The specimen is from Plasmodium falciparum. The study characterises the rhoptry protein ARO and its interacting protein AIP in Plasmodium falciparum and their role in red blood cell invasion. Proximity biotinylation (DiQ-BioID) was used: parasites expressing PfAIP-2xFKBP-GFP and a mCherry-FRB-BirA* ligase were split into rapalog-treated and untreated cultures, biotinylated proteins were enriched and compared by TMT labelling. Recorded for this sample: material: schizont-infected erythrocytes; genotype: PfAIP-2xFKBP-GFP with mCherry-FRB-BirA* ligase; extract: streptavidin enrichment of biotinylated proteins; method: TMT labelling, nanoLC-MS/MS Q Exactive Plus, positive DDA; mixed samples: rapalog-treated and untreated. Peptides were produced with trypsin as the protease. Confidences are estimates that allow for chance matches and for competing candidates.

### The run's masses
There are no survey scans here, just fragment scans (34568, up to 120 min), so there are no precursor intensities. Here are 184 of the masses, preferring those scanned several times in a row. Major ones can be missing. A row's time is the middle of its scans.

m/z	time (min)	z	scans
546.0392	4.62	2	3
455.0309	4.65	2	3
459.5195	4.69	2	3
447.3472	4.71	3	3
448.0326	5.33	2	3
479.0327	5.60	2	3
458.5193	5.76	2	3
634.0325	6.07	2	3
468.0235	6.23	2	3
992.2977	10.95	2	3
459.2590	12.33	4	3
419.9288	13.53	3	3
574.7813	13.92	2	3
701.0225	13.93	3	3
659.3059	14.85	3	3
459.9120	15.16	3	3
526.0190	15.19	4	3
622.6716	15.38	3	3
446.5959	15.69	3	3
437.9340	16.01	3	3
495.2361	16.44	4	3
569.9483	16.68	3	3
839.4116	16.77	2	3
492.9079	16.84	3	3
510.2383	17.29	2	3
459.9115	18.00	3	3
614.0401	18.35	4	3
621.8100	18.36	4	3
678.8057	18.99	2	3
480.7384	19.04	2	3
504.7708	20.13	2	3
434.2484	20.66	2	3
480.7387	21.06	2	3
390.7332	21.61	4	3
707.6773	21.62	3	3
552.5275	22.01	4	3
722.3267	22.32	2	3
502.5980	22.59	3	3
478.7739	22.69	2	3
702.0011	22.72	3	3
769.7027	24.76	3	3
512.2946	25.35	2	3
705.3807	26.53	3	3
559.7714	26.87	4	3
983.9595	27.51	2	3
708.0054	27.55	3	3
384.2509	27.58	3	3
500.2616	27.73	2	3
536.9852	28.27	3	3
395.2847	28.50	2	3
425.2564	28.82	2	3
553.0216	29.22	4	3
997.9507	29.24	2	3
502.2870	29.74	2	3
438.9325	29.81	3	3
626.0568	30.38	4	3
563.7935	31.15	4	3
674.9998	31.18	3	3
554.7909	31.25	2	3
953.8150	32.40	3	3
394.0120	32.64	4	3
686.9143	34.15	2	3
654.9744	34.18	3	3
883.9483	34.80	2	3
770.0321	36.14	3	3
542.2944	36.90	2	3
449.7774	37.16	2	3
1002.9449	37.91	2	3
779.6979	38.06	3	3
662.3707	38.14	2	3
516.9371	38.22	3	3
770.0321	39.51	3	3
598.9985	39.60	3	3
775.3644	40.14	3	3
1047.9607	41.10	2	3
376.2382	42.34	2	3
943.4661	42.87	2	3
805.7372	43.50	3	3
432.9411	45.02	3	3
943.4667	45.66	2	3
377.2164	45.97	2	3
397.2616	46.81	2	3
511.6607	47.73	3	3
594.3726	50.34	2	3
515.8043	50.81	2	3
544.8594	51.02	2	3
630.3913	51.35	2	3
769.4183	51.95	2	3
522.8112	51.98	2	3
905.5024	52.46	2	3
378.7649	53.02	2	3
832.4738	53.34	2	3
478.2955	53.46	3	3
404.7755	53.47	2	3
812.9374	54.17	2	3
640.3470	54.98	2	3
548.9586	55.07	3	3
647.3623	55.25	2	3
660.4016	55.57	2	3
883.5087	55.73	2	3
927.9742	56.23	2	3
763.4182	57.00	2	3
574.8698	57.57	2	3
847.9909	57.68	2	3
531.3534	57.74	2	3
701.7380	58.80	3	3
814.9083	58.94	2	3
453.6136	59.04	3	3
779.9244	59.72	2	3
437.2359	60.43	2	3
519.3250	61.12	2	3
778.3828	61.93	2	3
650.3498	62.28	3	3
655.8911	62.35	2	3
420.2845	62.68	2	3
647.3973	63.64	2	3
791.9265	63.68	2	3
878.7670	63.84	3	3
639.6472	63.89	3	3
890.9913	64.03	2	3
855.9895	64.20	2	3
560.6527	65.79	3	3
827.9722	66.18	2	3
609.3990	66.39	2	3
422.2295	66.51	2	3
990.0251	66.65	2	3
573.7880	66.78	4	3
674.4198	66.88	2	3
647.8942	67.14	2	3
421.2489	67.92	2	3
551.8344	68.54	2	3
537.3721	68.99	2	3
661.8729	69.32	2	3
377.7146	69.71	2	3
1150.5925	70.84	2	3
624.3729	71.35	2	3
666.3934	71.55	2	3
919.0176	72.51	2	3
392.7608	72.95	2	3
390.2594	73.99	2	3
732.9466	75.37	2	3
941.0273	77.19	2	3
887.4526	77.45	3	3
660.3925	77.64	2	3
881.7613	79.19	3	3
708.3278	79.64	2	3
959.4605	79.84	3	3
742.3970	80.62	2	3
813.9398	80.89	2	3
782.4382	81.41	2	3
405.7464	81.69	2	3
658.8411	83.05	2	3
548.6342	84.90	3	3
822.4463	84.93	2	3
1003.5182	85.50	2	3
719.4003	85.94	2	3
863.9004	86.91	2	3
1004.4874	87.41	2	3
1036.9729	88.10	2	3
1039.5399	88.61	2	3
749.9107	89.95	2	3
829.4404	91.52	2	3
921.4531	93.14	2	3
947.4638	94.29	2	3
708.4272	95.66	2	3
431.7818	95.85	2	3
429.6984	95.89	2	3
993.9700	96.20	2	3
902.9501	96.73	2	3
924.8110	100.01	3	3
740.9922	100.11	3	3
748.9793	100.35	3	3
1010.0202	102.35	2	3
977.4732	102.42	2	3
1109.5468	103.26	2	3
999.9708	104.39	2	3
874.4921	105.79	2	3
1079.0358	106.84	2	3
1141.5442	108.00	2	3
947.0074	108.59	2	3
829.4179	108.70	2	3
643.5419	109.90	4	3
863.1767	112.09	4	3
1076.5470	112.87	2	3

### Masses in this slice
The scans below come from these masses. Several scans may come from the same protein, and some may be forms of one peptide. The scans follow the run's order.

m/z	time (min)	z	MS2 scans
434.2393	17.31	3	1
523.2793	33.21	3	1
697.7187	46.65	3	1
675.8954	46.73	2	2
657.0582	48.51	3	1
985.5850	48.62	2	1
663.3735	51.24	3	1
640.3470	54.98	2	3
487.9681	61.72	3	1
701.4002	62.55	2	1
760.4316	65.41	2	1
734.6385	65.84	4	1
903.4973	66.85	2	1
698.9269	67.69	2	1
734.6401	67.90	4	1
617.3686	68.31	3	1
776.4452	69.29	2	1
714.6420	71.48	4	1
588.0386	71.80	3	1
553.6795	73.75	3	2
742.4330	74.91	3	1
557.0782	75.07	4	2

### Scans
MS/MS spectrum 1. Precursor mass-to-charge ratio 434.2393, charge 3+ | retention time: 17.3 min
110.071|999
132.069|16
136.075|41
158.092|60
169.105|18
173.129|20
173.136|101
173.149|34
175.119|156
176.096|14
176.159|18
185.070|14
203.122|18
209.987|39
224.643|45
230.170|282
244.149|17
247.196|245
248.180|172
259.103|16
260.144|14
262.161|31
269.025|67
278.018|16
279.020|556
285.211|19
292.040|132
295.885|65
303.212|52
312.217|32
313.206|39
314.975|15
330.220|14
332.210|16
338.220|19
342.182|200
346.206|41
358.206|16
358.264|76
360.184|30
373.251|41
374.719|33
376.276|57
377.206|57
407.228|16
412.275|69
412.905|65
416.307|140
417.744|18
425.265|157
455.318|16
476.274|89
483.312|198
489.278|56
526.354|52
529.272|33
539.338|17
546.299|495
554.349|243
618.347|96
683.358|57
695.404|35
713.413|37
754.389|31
Best hit: (+229.16)-M(+15.99)VAAHGNSLR (confident)
Peak assignments: 110.071: immonium H | 158.092: y1-NH3 | 175.119: y1 | 230.170: cleaved tag | 259.103: int(GNS) | 342.182: y6++ | 358.206: y3-NH3 | 377.206: b1 | 412.275: b2-CH4SO | 412.905: prec-CH4SO+++ | 476.274: b2 | 483.312: b3-CH4SO | 489.278: y4 | 529.272: y5-NH3 | 546.299: y5 | 554.349: b4-CH4SO | 618.347: b4 | 683.358: y6 | 754.389: y7

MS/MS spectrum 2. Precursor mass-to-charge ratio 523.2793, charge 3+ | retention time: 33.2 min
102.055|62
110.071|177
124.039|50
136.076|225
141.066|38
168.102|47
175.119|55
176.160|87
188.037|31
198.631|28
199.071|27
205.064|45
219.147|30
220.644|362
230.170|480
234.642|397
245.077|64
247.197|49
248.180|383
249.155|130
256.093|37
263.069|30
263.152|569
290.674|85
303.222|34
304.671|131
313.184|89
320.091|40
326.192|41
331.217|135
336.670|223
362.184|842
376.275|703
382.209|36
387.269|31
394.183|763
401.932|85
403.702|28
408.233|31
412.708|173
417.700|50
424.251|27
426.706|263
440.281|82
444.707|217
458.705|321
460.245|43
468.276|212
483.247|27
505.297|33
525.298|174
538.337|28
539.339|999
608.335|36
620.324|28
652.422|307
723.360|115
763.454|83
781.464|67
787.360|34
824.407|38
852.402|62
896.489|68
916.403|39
Best hit: (+229.16)-THGM(+15.99)DELYK(+229.16) (confident)
Peak assignments: 102.055: immonium E | 110.071: immonium H | 136.076: immonium Y | 205.064: int(GM(+15.99)) | 230.170: cleaved tag | 234.642: b2++ | 245.077: int(DE) | 263.069: int(M(+15.99)D) | 263.152: b3++ | 303.222: a1 | 320.091: int(GM(+15.99)D) | 331.217: b1 | 336.670: b4++ | 376.275: y1 | 394.183: b5++ | 440.281: a2 | 458.705: b6++ | 468.276: b2 | 525.298: b3 | 539.339: y2 | 608.335: b4-CH4SO | 652.422: y3 | 723.360: b5-CH4SO | 763.454: y4-H2O | 781.464: y4 | 787.360: b5 | 852.402: b6-CH4SO | 896.489: y5 | 916.403: b6

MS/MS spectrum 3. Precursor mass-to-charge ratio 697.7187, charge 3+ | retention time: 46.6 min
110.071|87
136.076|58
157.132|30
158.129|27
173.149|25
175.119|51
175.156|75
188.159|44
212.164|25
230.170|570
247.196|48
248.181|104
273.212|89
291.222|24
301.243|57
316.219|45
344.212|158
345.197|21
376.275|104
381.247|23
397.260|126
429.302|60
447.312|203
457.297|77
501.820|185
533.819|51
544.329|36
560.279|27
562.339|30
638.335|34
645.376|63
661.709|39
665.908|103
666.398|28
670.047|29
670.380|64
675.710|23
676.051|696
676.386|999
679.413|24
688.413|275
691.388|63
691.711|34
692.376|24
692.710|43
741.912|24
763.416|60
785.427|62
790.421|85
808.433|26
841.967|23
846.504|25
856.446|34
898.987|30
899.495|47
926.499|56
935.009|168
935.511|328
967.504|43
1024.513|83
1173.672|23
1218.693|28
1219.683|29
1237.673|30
Best hit: (+229.16)-NISTYTDK(+229.16)M(+15.99)DAK(+229.16) with an M+1 precursor (confident)
Peak assignments: 136.076: immonium Y | 230.170: cleaved tag | 316.219: a1 | 344.212: b1 | 376.275: y1 | 429.302: a2 | 447.312: y2 | 457.297: b2 | 501.820: y5-CH4SO++ | 533.819: y5++ | 544.329: b3 | 562.339: y3 | 645.376: b4 | 676.051: prec-CH4SO+++ | 676.386: prec-CH4SO+++ M+1 | 691.388: b8++ | 691.711: prec-NH3+++ | 790.421: b5-H2O | 808.433: b5 | 1024.513: b7

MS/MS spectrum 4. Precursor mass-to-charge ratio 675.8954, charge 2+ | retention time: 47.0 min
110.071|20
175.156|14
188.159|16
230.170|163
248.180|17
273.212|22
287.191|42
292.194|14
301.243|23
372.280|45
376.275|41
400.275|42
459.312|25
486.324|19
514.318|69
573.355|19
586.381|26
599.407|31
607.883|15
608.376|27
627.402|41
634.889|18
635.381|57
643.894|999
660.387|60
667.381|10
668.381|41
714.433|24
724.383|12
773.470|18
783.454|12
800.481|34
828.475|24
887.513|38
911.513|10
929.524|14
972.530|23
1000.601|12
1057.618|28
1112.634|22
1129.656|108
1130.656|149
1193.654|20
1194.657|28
Best hit: (+229.16)-GINISNM(+15.99)K(+229.16) (fairly confident)
Peak assignments: 230.170: cleaved tag | 287.191: b1 | 372.280: a2 | 376.275: y1 | 400.275: b2 | 459.312: y2-CH4SO | 486.324: a3 | 514.318: b3 | 573.355: y3-CH4SO | 599.407: a4 | 627.402: b4 | 643.894: prec-CH4SO++ | 660.387: y4-CH4SO | 667.381: prec-NH3++ | 714.433: b5 | 724.383: y4 | 773.470: y5-CH4SO | 800.481: a6 | 828.475: b6 | 887.513: y6-CH4SO | 911.513: b7-CH4SO | 1000.601: y7-CH4SO

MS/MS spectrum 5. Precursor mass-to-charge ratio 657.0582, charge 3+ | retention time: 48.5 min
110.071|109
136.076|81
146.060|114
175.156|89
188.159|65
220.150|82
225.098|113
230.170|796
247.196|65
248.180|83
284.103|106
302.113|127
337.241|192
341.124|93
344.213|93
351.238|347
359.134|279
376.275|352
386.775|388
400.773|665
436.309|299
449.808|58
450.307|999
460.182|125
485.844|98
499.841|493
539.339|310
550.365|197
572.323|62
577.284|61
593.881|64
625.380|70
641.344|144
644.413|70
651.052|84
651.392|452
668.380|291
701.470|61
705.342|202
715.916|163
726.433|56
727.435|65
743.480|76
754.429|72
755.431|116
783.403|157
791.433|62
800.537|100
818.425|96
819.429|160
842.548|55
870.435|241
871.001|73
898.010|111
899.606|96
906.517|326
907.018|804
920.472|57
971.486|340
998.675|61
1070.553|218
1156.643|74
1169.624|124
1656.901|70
Best hit: (+229.16)-NK(+229.16)VVVTSDEYK(+229.16) (confident)
Peak assignments: 136.076: immonium Y | 230.170: cleaved tag | 344.213: b1 | 351.238: b2++ | 376.275: y1 | 400.773: b3++ | 450.307: b4++ | 499.841: b5++ | 539.339: y2 | 550.365: b6++ | 593.881: b7++ | 651.052: prec-H2O+++ | 651.392: b8++ | 668.380: y3 | 701.470: b2 | 715.916: b9++ | 783.403: y4 | 800.537: b3 | 870.435: y5 | 899.606: b4 | 971.486: y6 | 998.675: b5 | 1070.553: y7 | 1169.624: y8

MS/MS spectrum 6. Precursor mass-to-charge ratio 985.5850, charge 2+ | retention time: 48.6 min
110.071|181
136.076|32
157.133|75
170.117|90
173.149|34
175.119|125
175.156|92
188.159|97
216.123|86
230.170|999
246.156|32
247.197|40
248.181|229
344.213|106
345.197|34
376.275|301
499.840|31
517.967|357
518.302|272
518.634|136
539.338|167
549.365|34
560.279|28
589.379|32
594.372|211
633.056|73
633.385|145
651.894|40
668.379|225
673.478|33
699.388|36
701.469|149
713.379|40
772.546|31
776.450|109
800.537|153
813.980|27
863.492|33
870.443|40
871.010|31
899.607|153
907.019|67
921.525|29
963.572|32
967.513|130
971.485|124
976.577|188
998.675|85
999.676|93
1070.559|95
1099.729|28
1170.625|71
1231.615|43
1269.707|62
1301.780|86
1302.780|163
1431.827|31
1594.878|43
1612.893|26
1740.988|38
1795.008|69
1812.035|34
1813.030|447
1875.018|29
Best hit: (+229.16)-NK(+229.16)VVVTSDEYK(+229.16) with an M+1 precursor (confident)
Peak assignments: 136.076: immonium Y | 230.170: cleaved tag | 344.213: b1 | 376.275: y1 | 499.840: b5++ | 539.338: y2 | 668.379: y3 | 673.478: a2 | 701.469: b2 | 772.546: a3 | 800.537: b3 | 870.443: y5 | 899.607: b4 | 971.485: y6 | 998.675: b5 | 999.676: b5 M+1 | 1070.559: y7 | 1099.729: b6 | 1301.780: b8 | 1302.780: b8 M+1

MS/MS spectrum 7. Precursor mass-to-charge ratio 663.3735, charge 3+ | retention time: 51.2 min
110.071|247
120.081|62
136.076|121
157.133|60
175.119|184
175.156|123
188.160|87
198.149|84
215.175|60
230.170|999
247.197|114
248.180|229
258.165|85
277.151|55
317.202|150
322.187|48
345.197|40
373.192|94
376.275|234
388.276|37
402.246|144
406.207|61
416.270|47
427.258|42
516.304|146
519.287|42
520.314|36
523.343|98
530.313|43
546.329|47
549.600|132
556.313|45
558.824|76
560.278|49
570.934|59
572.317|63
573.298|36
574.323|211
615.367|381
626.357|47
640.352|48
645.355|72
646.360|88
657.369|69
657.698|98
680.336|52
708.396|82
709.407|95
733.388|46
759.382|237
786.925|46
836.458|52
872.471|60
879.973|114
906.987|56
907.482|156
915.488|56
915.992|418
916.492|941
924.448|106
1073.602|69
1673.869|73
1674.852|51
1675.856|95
Best hit: (+229.16)-SVNNDK(+229.16)YGEFK(+229.16) (confident)
Peak assignments: 120.081: immonium F | 136.076: immonium Y | 230.170: cleaved tag | 317.202: b1 | 376.275: y1 | 388.276: a2 | 416.270: b2 | 523.343: y2 | 530.313: b3 | 558.824: b6++ | 615.367: y6++ | 640.352: b7++ | 657.369: prec-H2O+++ | 657.698: prec-NH3+++ | 709.407: y4 | 733.388: b9++ | 759.382: b5 | 786.925: y9++ | 836.458: y10++ | 872.471: y5

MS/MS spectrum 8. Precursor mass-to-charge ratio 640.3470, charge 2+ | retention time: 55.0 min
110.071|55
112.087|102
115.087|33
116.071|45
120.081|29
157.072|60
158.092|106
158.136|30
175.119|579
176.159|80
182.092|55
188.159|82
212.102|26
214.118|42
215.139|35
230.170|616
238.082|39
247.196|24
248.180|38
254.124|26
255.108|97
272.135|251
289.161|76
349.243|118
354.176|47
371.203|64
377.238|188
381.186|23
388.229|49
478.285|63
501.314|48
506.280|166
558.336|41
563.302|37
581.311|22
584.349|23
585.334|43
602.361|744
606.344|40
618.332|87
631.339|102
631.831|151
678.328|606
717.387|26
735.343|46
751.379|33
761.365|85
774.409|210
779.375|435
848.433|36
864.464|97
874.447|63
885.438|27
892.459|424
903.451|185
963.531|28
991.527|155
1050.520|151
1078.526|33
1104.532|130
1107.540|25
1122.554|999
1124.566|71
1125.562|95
Best hit: (+229.16)-FEGDTLVNR (confident)
Peak assignments: 112.087: immonium R-NH3 | 120.081: immonium F | 158.092: y1-NH3 | 175.119: y1 | 214.118: int(VN) | 215.139: int(TL) | 230.170: cleaved tag | 272.135: y2-NH3 | 289.161: y2 | 349.243: a1 | 371.203: y3-NH3 | 377.238: b1 | 388.229: y3 | 478.285: a2 | 501.314: y4 | 506.280: b2 | 563.302: b3 | 584.349: y5-H2O | 585.334: y5-NH3 | 602.361: y5 | 631.339: prec-H2O++ | 631.831: prec-NH3++ | 678.328: b4 | 717.387: y6 | 751.379: a5 | 761.365: b5-H2O | 774.409: y7 | 779.375: b5 | 864.464: a6 | 874.447: b6-H2O | 885.438: y8-H2O | 892.459: b6 | 903.451: y8 | 963.531: a7 | 991.527: b7

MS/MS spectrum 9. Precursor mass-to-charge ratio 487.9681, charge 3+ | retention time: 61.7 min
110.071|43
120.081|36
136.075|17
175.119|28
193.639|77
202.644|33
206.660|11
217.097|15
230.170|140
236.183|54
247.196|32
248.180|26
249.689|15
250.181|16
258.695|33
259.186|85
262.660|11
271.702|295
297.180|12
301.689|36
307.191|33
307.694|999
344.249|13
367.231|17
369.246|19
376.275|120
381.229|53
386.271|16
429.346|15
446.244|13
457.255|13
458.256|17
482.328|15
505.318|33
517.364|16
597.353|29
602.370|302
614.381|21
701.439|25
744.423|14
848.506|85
Best hit: (+229.16)-RLDFVPEK(+229.16) (confident)
Peak assignments: 120.081: immonium F | 193.639: b1++ | 230.170: cleaved tag | 250.181: b2++ | 301.689: y3++ | 307.694: b3++ | 376.275: y1 | 381.229: b4++ | 386.271: b1 | 482.328: b2-NH3 | 505.318: y2 | 597.353: b3-NH3 | 602.370: y3 | 614.381: b3 | 701.439: y4 | 744.423: b4-NH3 | 848.506: y5

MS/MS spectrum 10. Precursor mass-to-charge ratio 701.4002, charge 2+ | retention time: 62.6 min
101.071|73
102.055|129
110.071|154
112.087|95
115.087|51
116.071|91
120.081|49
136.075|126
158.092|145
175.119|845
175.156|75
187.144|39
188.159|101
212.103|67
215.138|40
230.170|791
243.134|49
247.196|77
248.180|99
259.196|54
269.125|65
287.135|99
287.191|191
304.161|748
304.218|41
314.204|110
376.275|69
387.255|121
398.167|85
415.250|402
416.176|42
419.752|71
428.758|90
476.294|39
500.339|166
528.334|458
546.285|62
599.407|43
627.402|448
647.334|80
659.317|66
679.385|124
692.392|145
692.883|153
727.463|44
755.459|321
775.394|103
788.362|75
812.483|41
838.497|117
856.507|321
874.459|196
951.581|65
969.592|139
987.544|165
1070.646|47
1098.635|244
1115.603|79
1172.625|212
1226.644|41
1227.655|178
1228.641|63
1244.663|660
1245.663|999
Best hit: (+229.16)-GQIVQTLEER (confident)
Peak assignments: 101.071: immonium Q | 102.055: immonium E | 112.087: immonium R-NH3 | 158.092: y1-NH3 | 175.119: y1 | 187.144: int(TL-CO) | 215.138: int(TL) | 230.170: cleaved tag | 243.134: int(LE) | 259.196: a1 | 287.135: y2-NH3 | 287.191: b1 | 304.161: y2 | 387.255: a2 | 415.250: b2 | 416.176: y3-NH3 | 500.339: a3 | 528.334: b3 | 546.285: y4 | 599.407: a4 | 627.402: b4 | 647.334: y5 | 692.392: prec-H2O++ | 692.883: prec-NH3++ | 727.463: a5 | 755.459: b5 | 775.394: y6 | 838.497: b6-H2O | 856.507: b6 | 874.459: y7 | 951.581: b7-H2O | 969.592: b7 | 987.544: y8 | 1098.635: b8 | 1115.603: y9

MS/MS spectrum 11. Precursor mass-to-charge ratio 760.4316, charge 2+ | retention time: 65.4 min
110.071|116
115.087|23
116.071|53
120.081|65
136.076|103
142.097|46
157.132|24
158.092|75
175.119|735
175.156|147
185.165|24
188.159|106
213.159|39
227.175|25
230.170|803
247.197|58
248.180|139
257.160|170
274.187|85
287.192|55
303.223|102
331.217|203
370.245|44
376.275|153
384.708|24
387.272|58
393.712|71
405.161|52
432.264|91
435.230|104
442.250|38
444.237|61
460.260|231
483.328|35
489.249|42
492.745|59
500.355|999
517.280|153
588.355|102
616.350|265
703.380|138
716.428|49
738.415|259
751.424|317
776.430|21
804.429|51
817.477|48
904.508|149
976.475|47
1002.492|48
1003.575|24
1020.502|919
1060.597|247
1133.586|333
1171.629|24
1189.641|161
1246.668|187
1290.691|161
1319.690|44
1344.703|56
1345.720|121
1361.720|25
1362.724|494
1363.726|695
Best hit: (+229.16)-TEGVSTTDLIVR (confident)
Peak assignments: 158.092: y1-NH3 | 175.119: y1 | 185.165: int(IV-CO) | 213.159: int(IV) | 227.175: int(LI) | 230.170: cleaved tag | 257.160: y2-NH3 | 274.187: y2 | 303.223: a1 | 331.217: b1 | 370.245: y3-NH3 | 387.272: y3 | 405.161: int(STTD) | 432.264: a2 | 442.250: b2-H2O | 460.260: b2 | 483.328: y4-NH3 | 500.355: y4 | 517.280: b3 | 588.355: a4 | 616.350: b4 | 703.380: b5 | 716.428: y6 | 751.424: prec-H2O++ | 776.430: a6 | 804.429: b6 | 817.477: y7 | 904.508: y8 | 1002.492: b8-H2O | 1003.575: y9 | 1020.502: b8 | 1060.597: y10 | 1133.586: b9 | 1171.629: y11-H2O | 1189.641: y11 | 1246.668: b10

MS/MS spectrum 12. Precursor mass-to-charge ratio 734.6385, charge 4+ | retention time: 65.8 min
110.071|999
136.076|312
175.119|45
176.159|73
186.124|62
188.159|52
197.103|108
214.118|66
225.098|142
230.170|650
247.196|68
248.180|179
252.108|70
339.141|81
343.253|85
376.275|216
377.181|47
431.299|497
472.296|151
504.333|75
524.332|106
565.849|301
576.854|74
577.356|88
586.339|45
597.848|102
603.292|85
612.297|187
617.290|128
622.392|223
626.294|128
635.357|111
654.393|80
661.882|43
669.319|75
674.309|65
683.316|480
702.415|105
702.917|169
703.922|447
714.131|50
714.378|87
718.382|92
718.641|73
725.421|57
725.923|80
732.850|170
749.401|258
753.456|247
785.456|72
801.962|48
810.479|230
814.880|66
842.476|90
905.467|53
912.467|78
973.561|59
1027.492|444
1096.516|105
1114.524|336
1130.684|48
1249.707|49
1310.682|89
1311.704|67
Best hit: (+229.16)-LEYNYN(+0.98)SHNVYIM(+15.99)ADK(+229.16)QK(+229.16) with an M+1 precursor (fairly confident)
Peak assignments: 110.071: immonium H | 136.076: immonium Y | 186.124: int(NV-CO) | 197.103: int(SH-CO) | 214.118: int(NV) | 225.098: int(SH) | 230.170: cleaved tag | 252.108: int(HN) | 339.141: int(SHN) | 343.253: b1 | 376.275: y1 | 377.181: int(NVY) | 431.299: y3++ | 472.296: b2 | 504.333: y2 | 524.332: y5++ | 565.849: y6-CH4SO++ | 597.848: y6++ | 617.290: b8-H2O++ | 622.392: y7-CH4SO++ | 626.294: b8++ | 635.357: b3 | 654.393: y7++ | 674.309: b9-H2O++ | 683.316: b9++ | 718.382: prec-CH4SO++++ | 732.850: b10++ | 749.401: b4 | 753.456: y9-CH4SO++ | 785.456: y9++ | 810.479: y10-CH4SO++ | 842.476: y10++ | 912.467: b5 | 1027.492: b6 | 1096.516: b7-H2O | 1114.524: b7 | 1130.684: y6-CH4SO

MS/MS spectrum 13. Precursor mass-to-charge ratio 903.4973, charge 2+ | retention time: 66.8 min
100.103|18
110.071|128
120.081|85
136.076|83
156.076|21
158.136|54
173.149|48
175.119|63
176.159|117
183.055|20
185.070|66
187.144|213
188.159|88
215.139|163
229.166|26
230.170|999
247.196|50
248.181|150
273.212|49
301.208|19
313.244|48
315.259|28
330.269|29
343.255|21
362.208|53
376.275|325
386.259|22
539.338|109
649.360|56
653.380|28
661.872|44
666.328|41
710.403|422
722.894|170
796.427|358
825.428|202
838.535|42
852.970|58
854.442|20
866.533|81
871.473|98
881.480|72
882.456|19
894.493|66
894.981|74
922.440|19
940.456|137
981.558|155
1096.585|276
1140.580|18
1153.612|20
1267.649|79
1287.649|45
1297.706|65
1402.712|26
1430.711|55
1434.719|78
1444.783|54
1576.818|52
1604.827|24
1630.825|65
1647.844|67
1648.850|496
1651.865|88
Best hit: TIFFK(+229.16)DDGNYK(+229.16) (confident)
Peak assignments: 120.081: immonium F | 136.076: immonium Y | 187.144: a2 | 215.139: b2 | 230.170: cleaved tag | 362.208: b3 | 376.275: y1 | 539.338: y2 | 649.360: y7++ | 653.380: y3 | 710.403: y4 | 722.894: y8++ | 796.427: y9++ | 825.428: y5 | 838.535: a5 | 852.970: y10++ | 866.533: b5 | 894.493: prec-H2O++ | 894.981: prec-NH3++ | 922.440: y6-H2O | 940.456: y6 | 981.558: b6 | 1096.585: b7 | 1153.612: b8 | 1267.649: b9 | 1297.706: y7 | 1402.712: a10 | 1430.711: b10 | 1444.783: y8

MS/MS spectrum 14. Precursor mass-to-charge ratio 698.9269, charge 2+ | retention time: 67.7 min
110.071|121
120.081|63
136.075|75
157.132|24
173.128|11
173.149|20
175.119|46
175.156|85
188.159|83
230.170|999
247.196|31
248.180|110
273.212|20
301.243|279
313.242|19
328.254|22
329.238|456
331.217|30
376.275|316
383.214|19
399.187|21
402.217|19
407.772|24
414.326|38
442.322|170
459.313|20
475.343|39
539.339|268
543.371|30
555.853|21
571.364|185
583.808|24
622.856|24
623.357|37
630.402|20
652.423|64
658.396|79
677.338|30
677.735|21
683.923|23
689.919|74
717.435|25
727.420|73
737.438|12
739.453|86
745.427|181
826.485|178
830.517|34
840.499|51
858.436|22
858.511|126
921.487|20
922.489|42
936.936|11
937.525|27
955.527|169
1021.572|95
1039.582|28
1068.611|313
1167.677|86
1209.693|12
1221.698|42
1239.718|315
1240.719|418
Best hit: (+229.16)-VIESSIYK(+229.16) (confident)
Peak assignments: 136.075: immonium Y | 230.170: cleaved tag | 301.243: a1 | 329.238: b1 | 376.275: y1 | 414.326: a2 | 442.322: b2 | 539.339: y2 | 543.371: a3 | 571.364: b3 | 630.402: a4 | 652.423: y3 | 658.396: b4 | 689.919: prec-H2O++ | 717.435: a5 | 727.420: b5-H2O | 739.453: y4 | 745.427: b5 | 826.485: y5 | 830.517: a6 | 840.499: b6-H2O | 858.511: b6 | 937.525: y6-H2O | 955.527: y6 | 1021.572: b7 | 1068.611: y7

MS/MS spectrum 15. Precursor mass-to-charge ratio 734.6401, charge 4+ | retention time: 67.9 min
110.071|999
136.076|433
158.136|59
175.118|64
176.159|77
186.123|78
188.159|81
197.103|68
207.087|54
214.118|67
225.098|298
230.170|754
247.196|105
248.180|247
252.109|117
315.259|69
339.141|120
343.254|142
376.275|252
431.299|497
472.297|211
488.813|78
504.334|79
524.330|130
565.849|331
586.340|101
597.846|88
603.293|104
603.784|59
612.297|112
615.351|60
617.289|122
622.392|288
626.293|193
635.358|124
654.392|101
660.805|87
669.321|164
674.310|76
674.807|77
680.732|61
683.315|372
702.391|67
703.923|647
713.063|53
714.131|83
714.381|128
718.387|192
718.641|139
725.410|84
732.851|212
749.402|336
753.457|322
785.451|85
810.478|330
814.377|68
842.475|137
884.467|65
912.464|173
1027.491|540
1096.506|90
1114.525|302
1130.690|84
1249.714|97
Best hit: (+229.16)-LEYNYN(+0.98)SHNVYIM(+15.99)ADK(+229.16)QK(+229.16) with an M+1 precursor (fairly confident)
Peak assignments: 110.071: immonium H | 136.076: immonium Y | 186.123: int(NV-CO) | 197.103: int(SH-CO) | 207.087: int(SH-H2O) | 214.118: int(NV) | 225.098: int(SH) | 230.170: cleaved tag | 252.109: int(HN) | 315.259: a1 | 339.141: int(SHN) | 343.254: b1 | 376.275: y1 | 431.299: y3++ | 472.297: b2 | 488.813: y4++ | 504.334: y2 | 524.330: y5++ | 565.849: y6-CH4SO++ | 597.846: y6++ | 617.289: b8-H2O++ | 622.392: y7-CH4SO++ | 626.293: b8++ | 635.358: b3 | 654.392: y7++ | 674.310: b9-H2O++ | 674.807: b9-NH3++ | 683.315: b9++ | 718.387: prec-CH4SO++++ | 718.641: prec-CH4SO++++ M+1 | 732.851: b10++ | 749.402: b4 | 753.457: y9-CH4SO++ | 785.451: y9++ | 810.478: y10-CH4SO++ | 814.377: b11++ | 842.475: y10++ | 884.467: a5 | 912.464: b5 | 1027.491: b6 | 1096.506: b7-H2O | 1114.525: b7 | 1130.690: y6-CH4SO

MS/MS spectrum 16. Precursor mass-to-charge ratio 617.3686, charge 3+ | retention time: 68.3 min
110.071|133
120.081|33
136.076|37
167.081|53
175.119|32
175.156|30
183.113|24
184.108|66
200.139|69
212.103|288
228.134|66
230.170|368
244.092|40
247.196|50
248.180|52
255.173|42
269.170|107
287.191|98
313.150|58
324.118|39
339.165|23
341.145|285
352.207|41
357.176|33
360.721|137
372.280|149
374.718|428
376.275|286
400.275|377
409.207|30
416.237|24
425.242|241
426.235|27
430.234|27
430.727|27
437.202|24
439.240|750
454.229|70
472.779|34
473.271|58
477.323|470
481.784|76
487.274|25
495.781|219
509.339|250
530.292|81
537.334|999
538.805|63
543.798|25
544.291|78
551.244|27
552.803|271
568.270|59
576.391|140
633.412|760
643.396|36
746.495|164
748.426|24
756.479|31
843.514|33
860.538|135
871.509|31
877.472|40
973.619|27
Best hit: (+229.16)-GIHPNELNIGVTK(+229.16) (confident)
Peak assignments: 110.071: immonium H | 184.108: int(PN-CO) | 200.139: int(LN-CO) | 212.103: int(PN) | 228.134: int(LN) | 230.170: cleaved tag | 244.092: int(NE) | 269.170: b3++ | 287.191: b1 | 339.165: int(NEL-H2O) | 341.145: int(PNE) | 357.176: int(NEL) | 372.280: a2 | 374.718: b5++ | 376.275: y1 | 400.275: b2 | 430.234: b6-H2O++ | 430.727: b6-NH3++ | 439.240: b6++ | 454.229: int(PNEL) | 477.323: y2 | 495.781: b7++ | 509.339: a3 | 537.334: b3 | 543.798: b8-H2O++ | 544.291: b8-NH3++ | 552.803: b8++ | 568.270: int(PNELN) | 576.391: y3 | 633.412: y4 | 746.495: y5 | 748.426: b5 | 843.514: y6-NH3 | 860.538: y6 | 877.472: b6 | 973.619: y7

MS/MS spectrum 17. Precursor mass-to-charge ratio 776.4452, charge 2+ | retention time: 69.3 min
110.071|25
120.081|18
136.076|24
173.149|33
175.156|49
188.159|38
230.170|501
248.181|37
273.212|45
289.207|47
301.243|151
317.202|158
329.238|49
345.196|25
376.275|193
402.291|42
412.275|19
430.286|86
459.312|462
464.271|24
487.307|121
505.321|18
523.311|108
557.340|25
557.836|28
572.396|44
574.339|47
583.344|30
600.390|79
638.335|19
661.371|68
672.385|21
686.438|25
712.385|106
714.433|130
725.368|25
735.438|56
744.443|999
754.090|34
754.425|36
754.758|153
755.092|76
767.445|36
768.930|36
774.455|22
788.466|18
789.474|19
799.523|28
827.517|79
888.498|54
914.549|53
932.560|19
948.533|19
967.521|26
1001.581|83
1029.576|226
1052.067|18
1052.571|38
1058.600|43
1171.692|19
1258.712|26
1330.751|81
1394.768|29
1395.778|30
Best hit: (+229.16)-SLGINISN(+0.98)M(+15.99)K(+229.16) (confident)
Peak assignments: 230.170: cleaved tag | 289.207: a1 | 317.202: b1 | 376.275: y1 | 402.291: a2 | 412.275: b2-H2O | 430.286: b2 | 459.312: a3 | 487.307: b3 | 523.311: y2 | 572.396: a4 | 574.339: y3-CH4SO | 600.390: b4 | 638.335: y3 | 661.371: y4-CH4SO | 686.438: a5 | 714.433: b5 | 725.368: y4 | 744.443: prec-CH4SO++ | 767.445: prec-H2O++ | 774.455: y5-CH4SO | 799.523: a6 | 827.517: b6 | 888.498: y6-CH4SO | 914.549: b7 | 1001.581: a8 | 1029.576: b8 | 1058.600: y8-CH4SO | 1171.692: y9-CH4SO

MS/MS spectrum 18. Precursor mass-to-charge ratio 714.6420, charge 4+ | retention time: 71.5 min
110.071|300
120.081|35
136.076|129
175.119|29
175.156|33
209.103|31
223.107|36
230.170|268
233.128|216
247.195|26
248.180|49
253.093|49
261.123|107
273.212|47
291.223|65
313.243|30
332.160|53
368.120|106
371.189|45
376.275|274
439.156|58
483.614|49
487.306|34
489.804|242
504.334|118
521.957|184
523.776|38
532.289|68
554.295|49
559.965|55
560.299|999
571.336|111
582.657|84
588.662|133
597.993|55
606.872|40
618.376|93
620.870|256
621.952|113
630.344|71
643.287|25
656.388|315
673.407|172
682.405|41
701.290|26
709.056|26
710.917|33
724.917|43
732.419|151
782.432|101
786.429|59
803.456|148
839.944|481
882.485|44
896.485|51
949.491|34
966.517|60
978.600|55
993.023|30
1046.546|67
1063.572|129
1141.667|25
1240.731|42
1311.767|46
Best hit: (+229.16)-YK(+229.16)IDYVAHDDIPYANNQK(+229.16) with an M+1 precursor (confident)
Peak assignments: 110.071: immonium H | 136.076: immonium Y | 209.103: int(AH) | 230.170: cleaved tag | 233.128: int(PY-CO) | 253.093: int(HD) | 261.123: int(PY) | 332.160: int(PYA) | 368.120: int(HDD) | 376.275: y1 | 439.156: int(AHDD) | 483.614: b8+++ | 487.306: y2-NH3 | 489.804: b4++ | 504.334: y2 | 521.957: b9+++ | 523.776: y7-NH3++ | 532.289: y7++ | 560.299: b10+++ | 571.336: b5++ | 597.993: b11+++ | 618.376: y3 | 620.870: b6++ | 630.344: b12+++ | 656.388: b7++ | 724.917: b8++ | 732.419: y4 | 782.432: b9++ | 786.429: y5-NH3 | 803.456: y5 | 839.944: b10++ | 896.485: b11++ | 949.491: y6-NH3 | 966.517: y6 | 978.600: b4 | 1046.546: y7-NH3 | 1063.572: y7 | 1141.667: b5 | 1240.731: b6 | 1311.767: b7

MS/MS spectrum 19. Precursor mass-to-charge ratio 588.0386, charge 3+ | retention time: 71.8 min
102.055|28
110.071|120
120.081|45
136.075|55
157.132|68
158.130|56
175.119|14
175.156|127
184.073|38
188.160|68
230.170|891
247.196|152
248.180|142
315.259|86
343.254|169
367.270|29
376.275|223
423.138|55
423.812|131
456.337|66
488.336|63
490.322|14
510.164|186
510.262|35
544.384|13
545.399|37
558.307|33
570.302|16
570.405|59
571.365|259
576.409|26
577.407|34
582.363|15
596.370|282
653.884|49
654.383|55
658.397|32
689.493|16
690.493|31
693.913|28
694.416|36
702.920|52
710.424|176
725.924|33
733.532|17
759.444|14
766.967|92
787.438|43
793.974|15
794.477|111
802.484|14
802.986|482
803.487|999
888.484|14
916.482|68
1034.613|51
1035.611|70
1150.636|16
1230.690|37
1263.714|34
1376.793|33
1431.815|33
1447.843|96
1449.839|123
Best hit: (+229.16)-LLDSEELK(+229.16)K(+229.16) (confident)
Peak assignments: 102.055: immonium E | 230.170: cleaved tag | 315.259: a1 | 343.254: b1 | 367.270: y2++ | 376.275: y1 | 423.812: y3++ | 456.337: b2 | 488.336: y4++ | 571.365: b3 | 582.363: prec-NH3+++ | 596.370: y6++ | 653.884: y7++ | 654.383: y7++ M+1 | 658.397: b4 | 693.913: b8++ | 694.416: b8++ M+1 | 710.424: y8++ | 733.532: y2 | 759.444: a5 | 787.438: b5 | 888.484: a6 | 916.482: b6

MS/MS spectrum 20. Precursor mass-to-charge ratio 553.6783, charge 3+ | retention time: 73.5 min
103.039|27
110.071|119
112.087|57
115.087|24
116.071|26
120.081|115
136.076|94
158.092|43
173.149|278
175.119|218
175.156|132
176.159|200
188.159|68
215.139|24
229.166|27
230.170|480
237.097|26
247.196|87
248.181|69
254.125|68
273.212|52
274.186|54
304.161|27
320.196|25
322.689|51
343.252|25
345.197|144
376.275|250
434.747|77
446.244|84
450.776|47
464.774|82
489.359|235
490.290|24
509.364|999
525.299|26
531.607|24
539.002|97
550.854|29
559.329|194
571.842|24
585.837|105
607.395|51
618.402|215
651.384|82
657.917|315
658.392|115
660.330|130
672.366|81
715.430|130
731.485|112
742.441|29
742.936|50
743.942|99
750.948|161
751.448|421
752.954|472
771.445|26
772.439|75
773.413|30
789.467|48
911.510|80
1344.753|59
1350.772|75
Best hit: (+229.16)-DTLVNRIELK(+229.16) (confident)
Peak assignments: 112.087: immonium R-NH3 | 230.170: cleaved tag | 345.197: b1 | 376.275: y1 | 446.244: b2 | 464.774: b6++ | 489.359: y2 | 550.854: y7++ | 559.329: b3 | 585.837: b8++ | 607.395: y8++ | 618.402: y3 | 657.917: y9++ | 658.392: b4 | 731.485: y4 | 772.439: b5 | 911.510: b6-NH3

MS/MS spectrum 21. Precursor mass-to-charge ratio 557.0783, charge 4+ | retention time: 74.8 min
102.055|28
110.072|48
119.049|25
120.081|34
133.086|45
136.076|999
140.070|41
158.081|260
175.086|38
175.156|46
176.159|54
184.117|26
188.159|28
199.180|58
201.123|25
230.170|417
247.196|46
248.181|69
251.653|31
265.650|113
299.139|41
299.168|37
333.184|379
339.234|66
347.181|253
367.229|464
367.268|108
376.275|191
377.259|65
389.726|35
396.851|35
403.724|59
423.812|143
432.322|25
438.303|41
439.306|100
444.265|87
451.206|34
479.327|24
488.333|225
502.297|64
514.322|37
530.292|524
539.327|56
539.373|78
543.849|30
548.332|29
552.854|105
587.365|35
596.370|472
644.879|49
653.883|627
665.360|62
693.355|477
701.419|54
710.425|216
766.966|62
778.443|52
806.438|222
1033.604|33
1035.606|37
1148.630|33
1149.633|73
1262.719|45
Compared with scan 19, the neutral mass is about 463.19 Da heavier. The peaks in common include scan 19's y1, y2++, y3++, y4++, y6++, y7++ and y8++. Shifted by that mass: that scan's b1 to 806.438 (b4 here).
Best hit: (+229.16)-HYYLLDSEELK(+229.16)K(+229.16) (confident)
Peak assignments: 102.055: immonium E | 110.072: immonium H | 136.076: immonium Y | 184.117: b1++ | 230.170: cleaved tag | 265.650: b2++ | 339.234: a1 | 347.181: b3++ | 367.229: b1 | 367.268: y2++ | 376.275: y1 | 403.724: b4++ | 423.812: y3++ | 479.327: y4-H2O++ | 488.333: y4++ | 502.297: a2 | 530.292: b2 | 543.849: y5-H2O++ | 552.854: y5++ | 587.365: y6-H2O++ | 596.370: y6++ | 644.879: y7-H2O++ | 653.883: y7++ | 665.360: a3 | 693.355: b3 | 701.419: y8-H2O++ | 710.425: y8++ | 766.966: y9++ | 778.443: a4 | 806.438: b4

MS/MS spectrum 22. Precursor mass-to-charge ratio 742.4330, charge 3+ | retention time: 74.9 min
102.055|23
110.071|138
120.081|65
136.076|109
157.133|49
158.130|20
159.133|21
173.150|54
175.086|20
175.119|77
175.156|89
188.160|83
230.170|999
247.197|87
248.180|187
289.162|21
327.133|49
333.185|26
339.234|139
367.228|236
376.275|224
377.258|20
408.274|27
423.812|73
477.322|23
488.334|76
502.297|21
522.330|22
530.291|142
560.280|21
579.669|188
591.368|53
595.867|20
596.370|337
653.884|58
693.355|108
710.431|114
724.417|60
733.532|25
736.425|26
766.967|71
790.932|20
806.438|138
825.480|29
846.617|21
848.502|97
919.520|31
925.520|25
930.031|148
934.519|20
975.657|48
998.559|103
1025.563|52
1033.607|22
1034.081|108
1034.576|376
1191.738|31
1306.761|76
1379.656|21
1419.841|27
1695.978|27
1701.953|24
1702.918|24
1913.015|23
The same neutral mass as scan 21, at another charge and at about the same time. Recurring here: scan 21's b4, y1, y3++, y4++, y6++, y7++, y8++ and y9++.
Best hit: (+229.16)-HYYLLDSEELK(+229.16)K(+229.16) (confident)
Peak assignments: 102.055: immonium E | 110.071: immonium H | 136.076: immonium Y | 230.170: cleaved tag | 327.133: int(YY) | 339.234: a1 | 367.228: b1 | 376.275: y1 | 423.812: y3++ | 488.334: y4++ | 502.297: a2 | 530.291: b2 | 596.370: y6++ | 653.884: y7++ | 693.355: b3 | 710.431: y8++ | 733.532: y2 | 736.425: prec-H2O+++ | 766.967: y9++ | 806.438: b4 | 846.617: y3 | 848.502: y10++ | 919.520: b5 | 930.031: y11++ | 975.657: y4 | 1191.738: y6 | 1306.761: y7 | 1379.656: b9 | 1419.841: y8 | 1695.978: y10

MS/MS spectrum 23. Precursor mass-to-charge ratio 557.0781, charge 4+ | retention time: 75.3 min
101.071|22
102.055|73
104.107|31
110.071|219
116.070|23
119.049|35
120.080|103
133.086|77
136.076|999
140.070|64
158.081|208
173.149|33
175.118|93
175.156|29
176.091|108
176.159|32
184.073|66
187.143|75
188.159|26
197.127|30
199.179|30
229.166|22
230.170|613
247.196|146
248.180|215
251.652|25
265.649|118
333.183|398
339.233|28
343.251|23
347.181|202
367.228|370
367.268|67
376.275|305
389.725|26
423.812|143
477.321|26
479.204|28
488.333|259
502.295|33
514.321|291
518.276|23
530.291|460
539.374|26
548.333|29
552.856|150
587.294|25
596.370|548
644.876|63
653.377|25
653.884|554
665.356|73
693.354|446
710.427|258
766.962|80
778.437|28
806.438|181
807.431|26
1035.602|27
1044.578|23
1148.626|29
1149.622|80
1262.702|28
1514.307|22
The same precursor as scan 21. Recurring here: that scan's y2++, y3++, y4++, y5++, y6++, y7++, y8++ and y9++.
Best hit: (+229.16)-HYYLLDSEELK(+229.16)K(+229.16) (confident)
Peak assignments: 102.055: immonium E | 110.071: immonium H | 136.076: immonium Y | 230.170: cleaved tag | 265.649: b2++ | 339.233: a1 | 347.181: b3++ | 367.228: b1 | 367.268: y2++ | 376.275: y1 | 423.812: y3++ | 488.333: y4++ | 502.295: a2 | 530.291: b2 | 552.856: y5++ | 596.370: y6++ | 644.876: y7-H2O++ | 653.884: y7++ | 665.356: a3 | 693.354: b3 | 710.427: y8++ | 766.962: y9++ | 806.438: b4

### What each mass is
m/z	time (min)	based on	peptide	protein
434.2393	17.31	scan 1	(+229.16)-M(+15.99)VAAHGNSLR	Phosphoglycerate mutase (Q8IIG6)
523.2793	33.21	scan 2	(+229.16)-THGM(+15.99)DELYK(+229.16)	GFP
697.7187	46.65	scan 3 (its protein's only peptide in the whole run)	(+229.16)-NISTYTDK(+229.16)M(+15.99)DAK(+229.16) with an M+1 precursor	Uncharacterized protein (Q9U0K9) (rests on one peptide)
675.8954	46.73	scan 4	(+229.16)-GINISNM(+15.99)K(+229.16)	40S ribosomal protein S17, putative (Q8I502)
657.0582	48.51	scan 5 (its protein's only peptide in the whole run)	(+229.16)-NK(+229.16)VVVTSDEYK(+229.16)	Large ribosomal subunit protein eL22 (Q8IB51) (rests on one peptide)
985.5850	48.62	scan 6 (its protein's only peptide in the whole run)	(+229.16)-NK(+229.16)VVVTSDEYK(+229.16) with an M+1 precursor	Large ribosomal subunit protein eL22 (Q8IB51) (rests on one peptide)
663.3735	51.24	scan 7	(+229.16)-SVNNDK(+229.16)YGEFK(+229.16)	RNA (Uracil-5-)methyltransferase, putative (Q8II27)
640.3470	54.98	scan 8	(+229.16)-FEGDTLVNR	GFP
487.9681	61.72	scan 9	(+229.16)-RLDFVPEK(+229.16)	40S ribosomal protein S17, putative (Q8I502)
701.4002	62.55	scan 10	(+229.16)-GQIVQTLEER	choline-phosphate cytidylyltransferase (Q8IEE9)
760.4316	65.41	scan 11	(+229.16)-TEGVSTTDLIVR	choline-phosphate cytidylyltransferase (Q8IEE9)
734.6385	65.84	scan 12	(+229.16)-LEYNYN(+0.98)SHNVYIM(+15.99)ADK(+229.16)QK(+229.16) with an M+1 precursor	GFP
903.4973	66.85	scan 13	TIFFK(+229.16)DDGNYK(+229.16)	GFP
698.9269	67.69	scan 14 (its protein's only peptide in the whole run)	(+229.16)-VIESSIYK(+229.16)	Uncharacterized protein (Q8IEG2) (rests on one peptide)
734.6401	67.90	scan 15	(+229.16)-LEYNYN(+0.98)SHNVYIM(+15.99)ADK(+229.16)QK(+229.16) with an M+1 precursor	GFP
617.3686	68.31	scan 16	(+229.16)-GIHPNELNIGVTK(+229.16)	choline-phosphate cytidylyltransferase (Q8IEE9)
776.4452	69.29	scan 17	(+229.16)-SLGINISN(+0.98)M(+15.99)K(+229.16)	40S ribosomal protein S17, putative (Q8I502)
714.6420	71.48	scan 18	(+229.16)-YK(+229.16)IDYVAHDDIPYANNQK(+229.16) with an M+1 precursor	choline-phosphate cytidylyltransferase (Q8IEE9)
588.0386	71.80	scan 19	(+229.16)-LLDSEELK(+229.16)K(+229.16)	Phosphoglycerate mutase (Q8IIG6)
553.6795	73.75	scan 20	(+229.16)-DTLVNRIELK(+229.16)	GFP
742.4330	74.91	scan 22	(+229.16)-HYYLLDSEELK(+229.16)K(+229.16)	Phosphoglycerate mutase (Q8IIG6)
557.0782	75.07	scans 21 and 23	(+229.16)-HYYLLDSEELK(+229.16)K(+229.16)	Phosphoglycerate mutase (Q8IIG6)

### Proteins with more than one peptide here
- Scans 1, 19, 21, 22 and 23: 3 peptides of Phosphoglycerate mutase (PF3D7_1120100, Q8IIG6). These scans cover residues 180-189 and 227-238 of its 250 residues.
- Scans 2, 8, 12, 13, 15 and 20: 5 peptides of Green fluorescent protein (GFP, P42212, Aequorea victoria). These scans cover residues 97-107, 114-126, 141-158 and 230-238 of its 238 residues.
- Scans 4, 9 and 17: 3 peptides of 40S ribosomal protein S17, putative (PF3D7_1242700, Q8I502). These scans cover residues 81-88 and 108-117 of its 137 residues.
- Scans 10, 11, 16 and 18: 4 peptides of choline-phosphate cytidylyltransferase (PF3D7_1316600, Q8IEE9). These scans cover residues 79-88, 171-182, 198-210 and 702-719 of its 896 residues.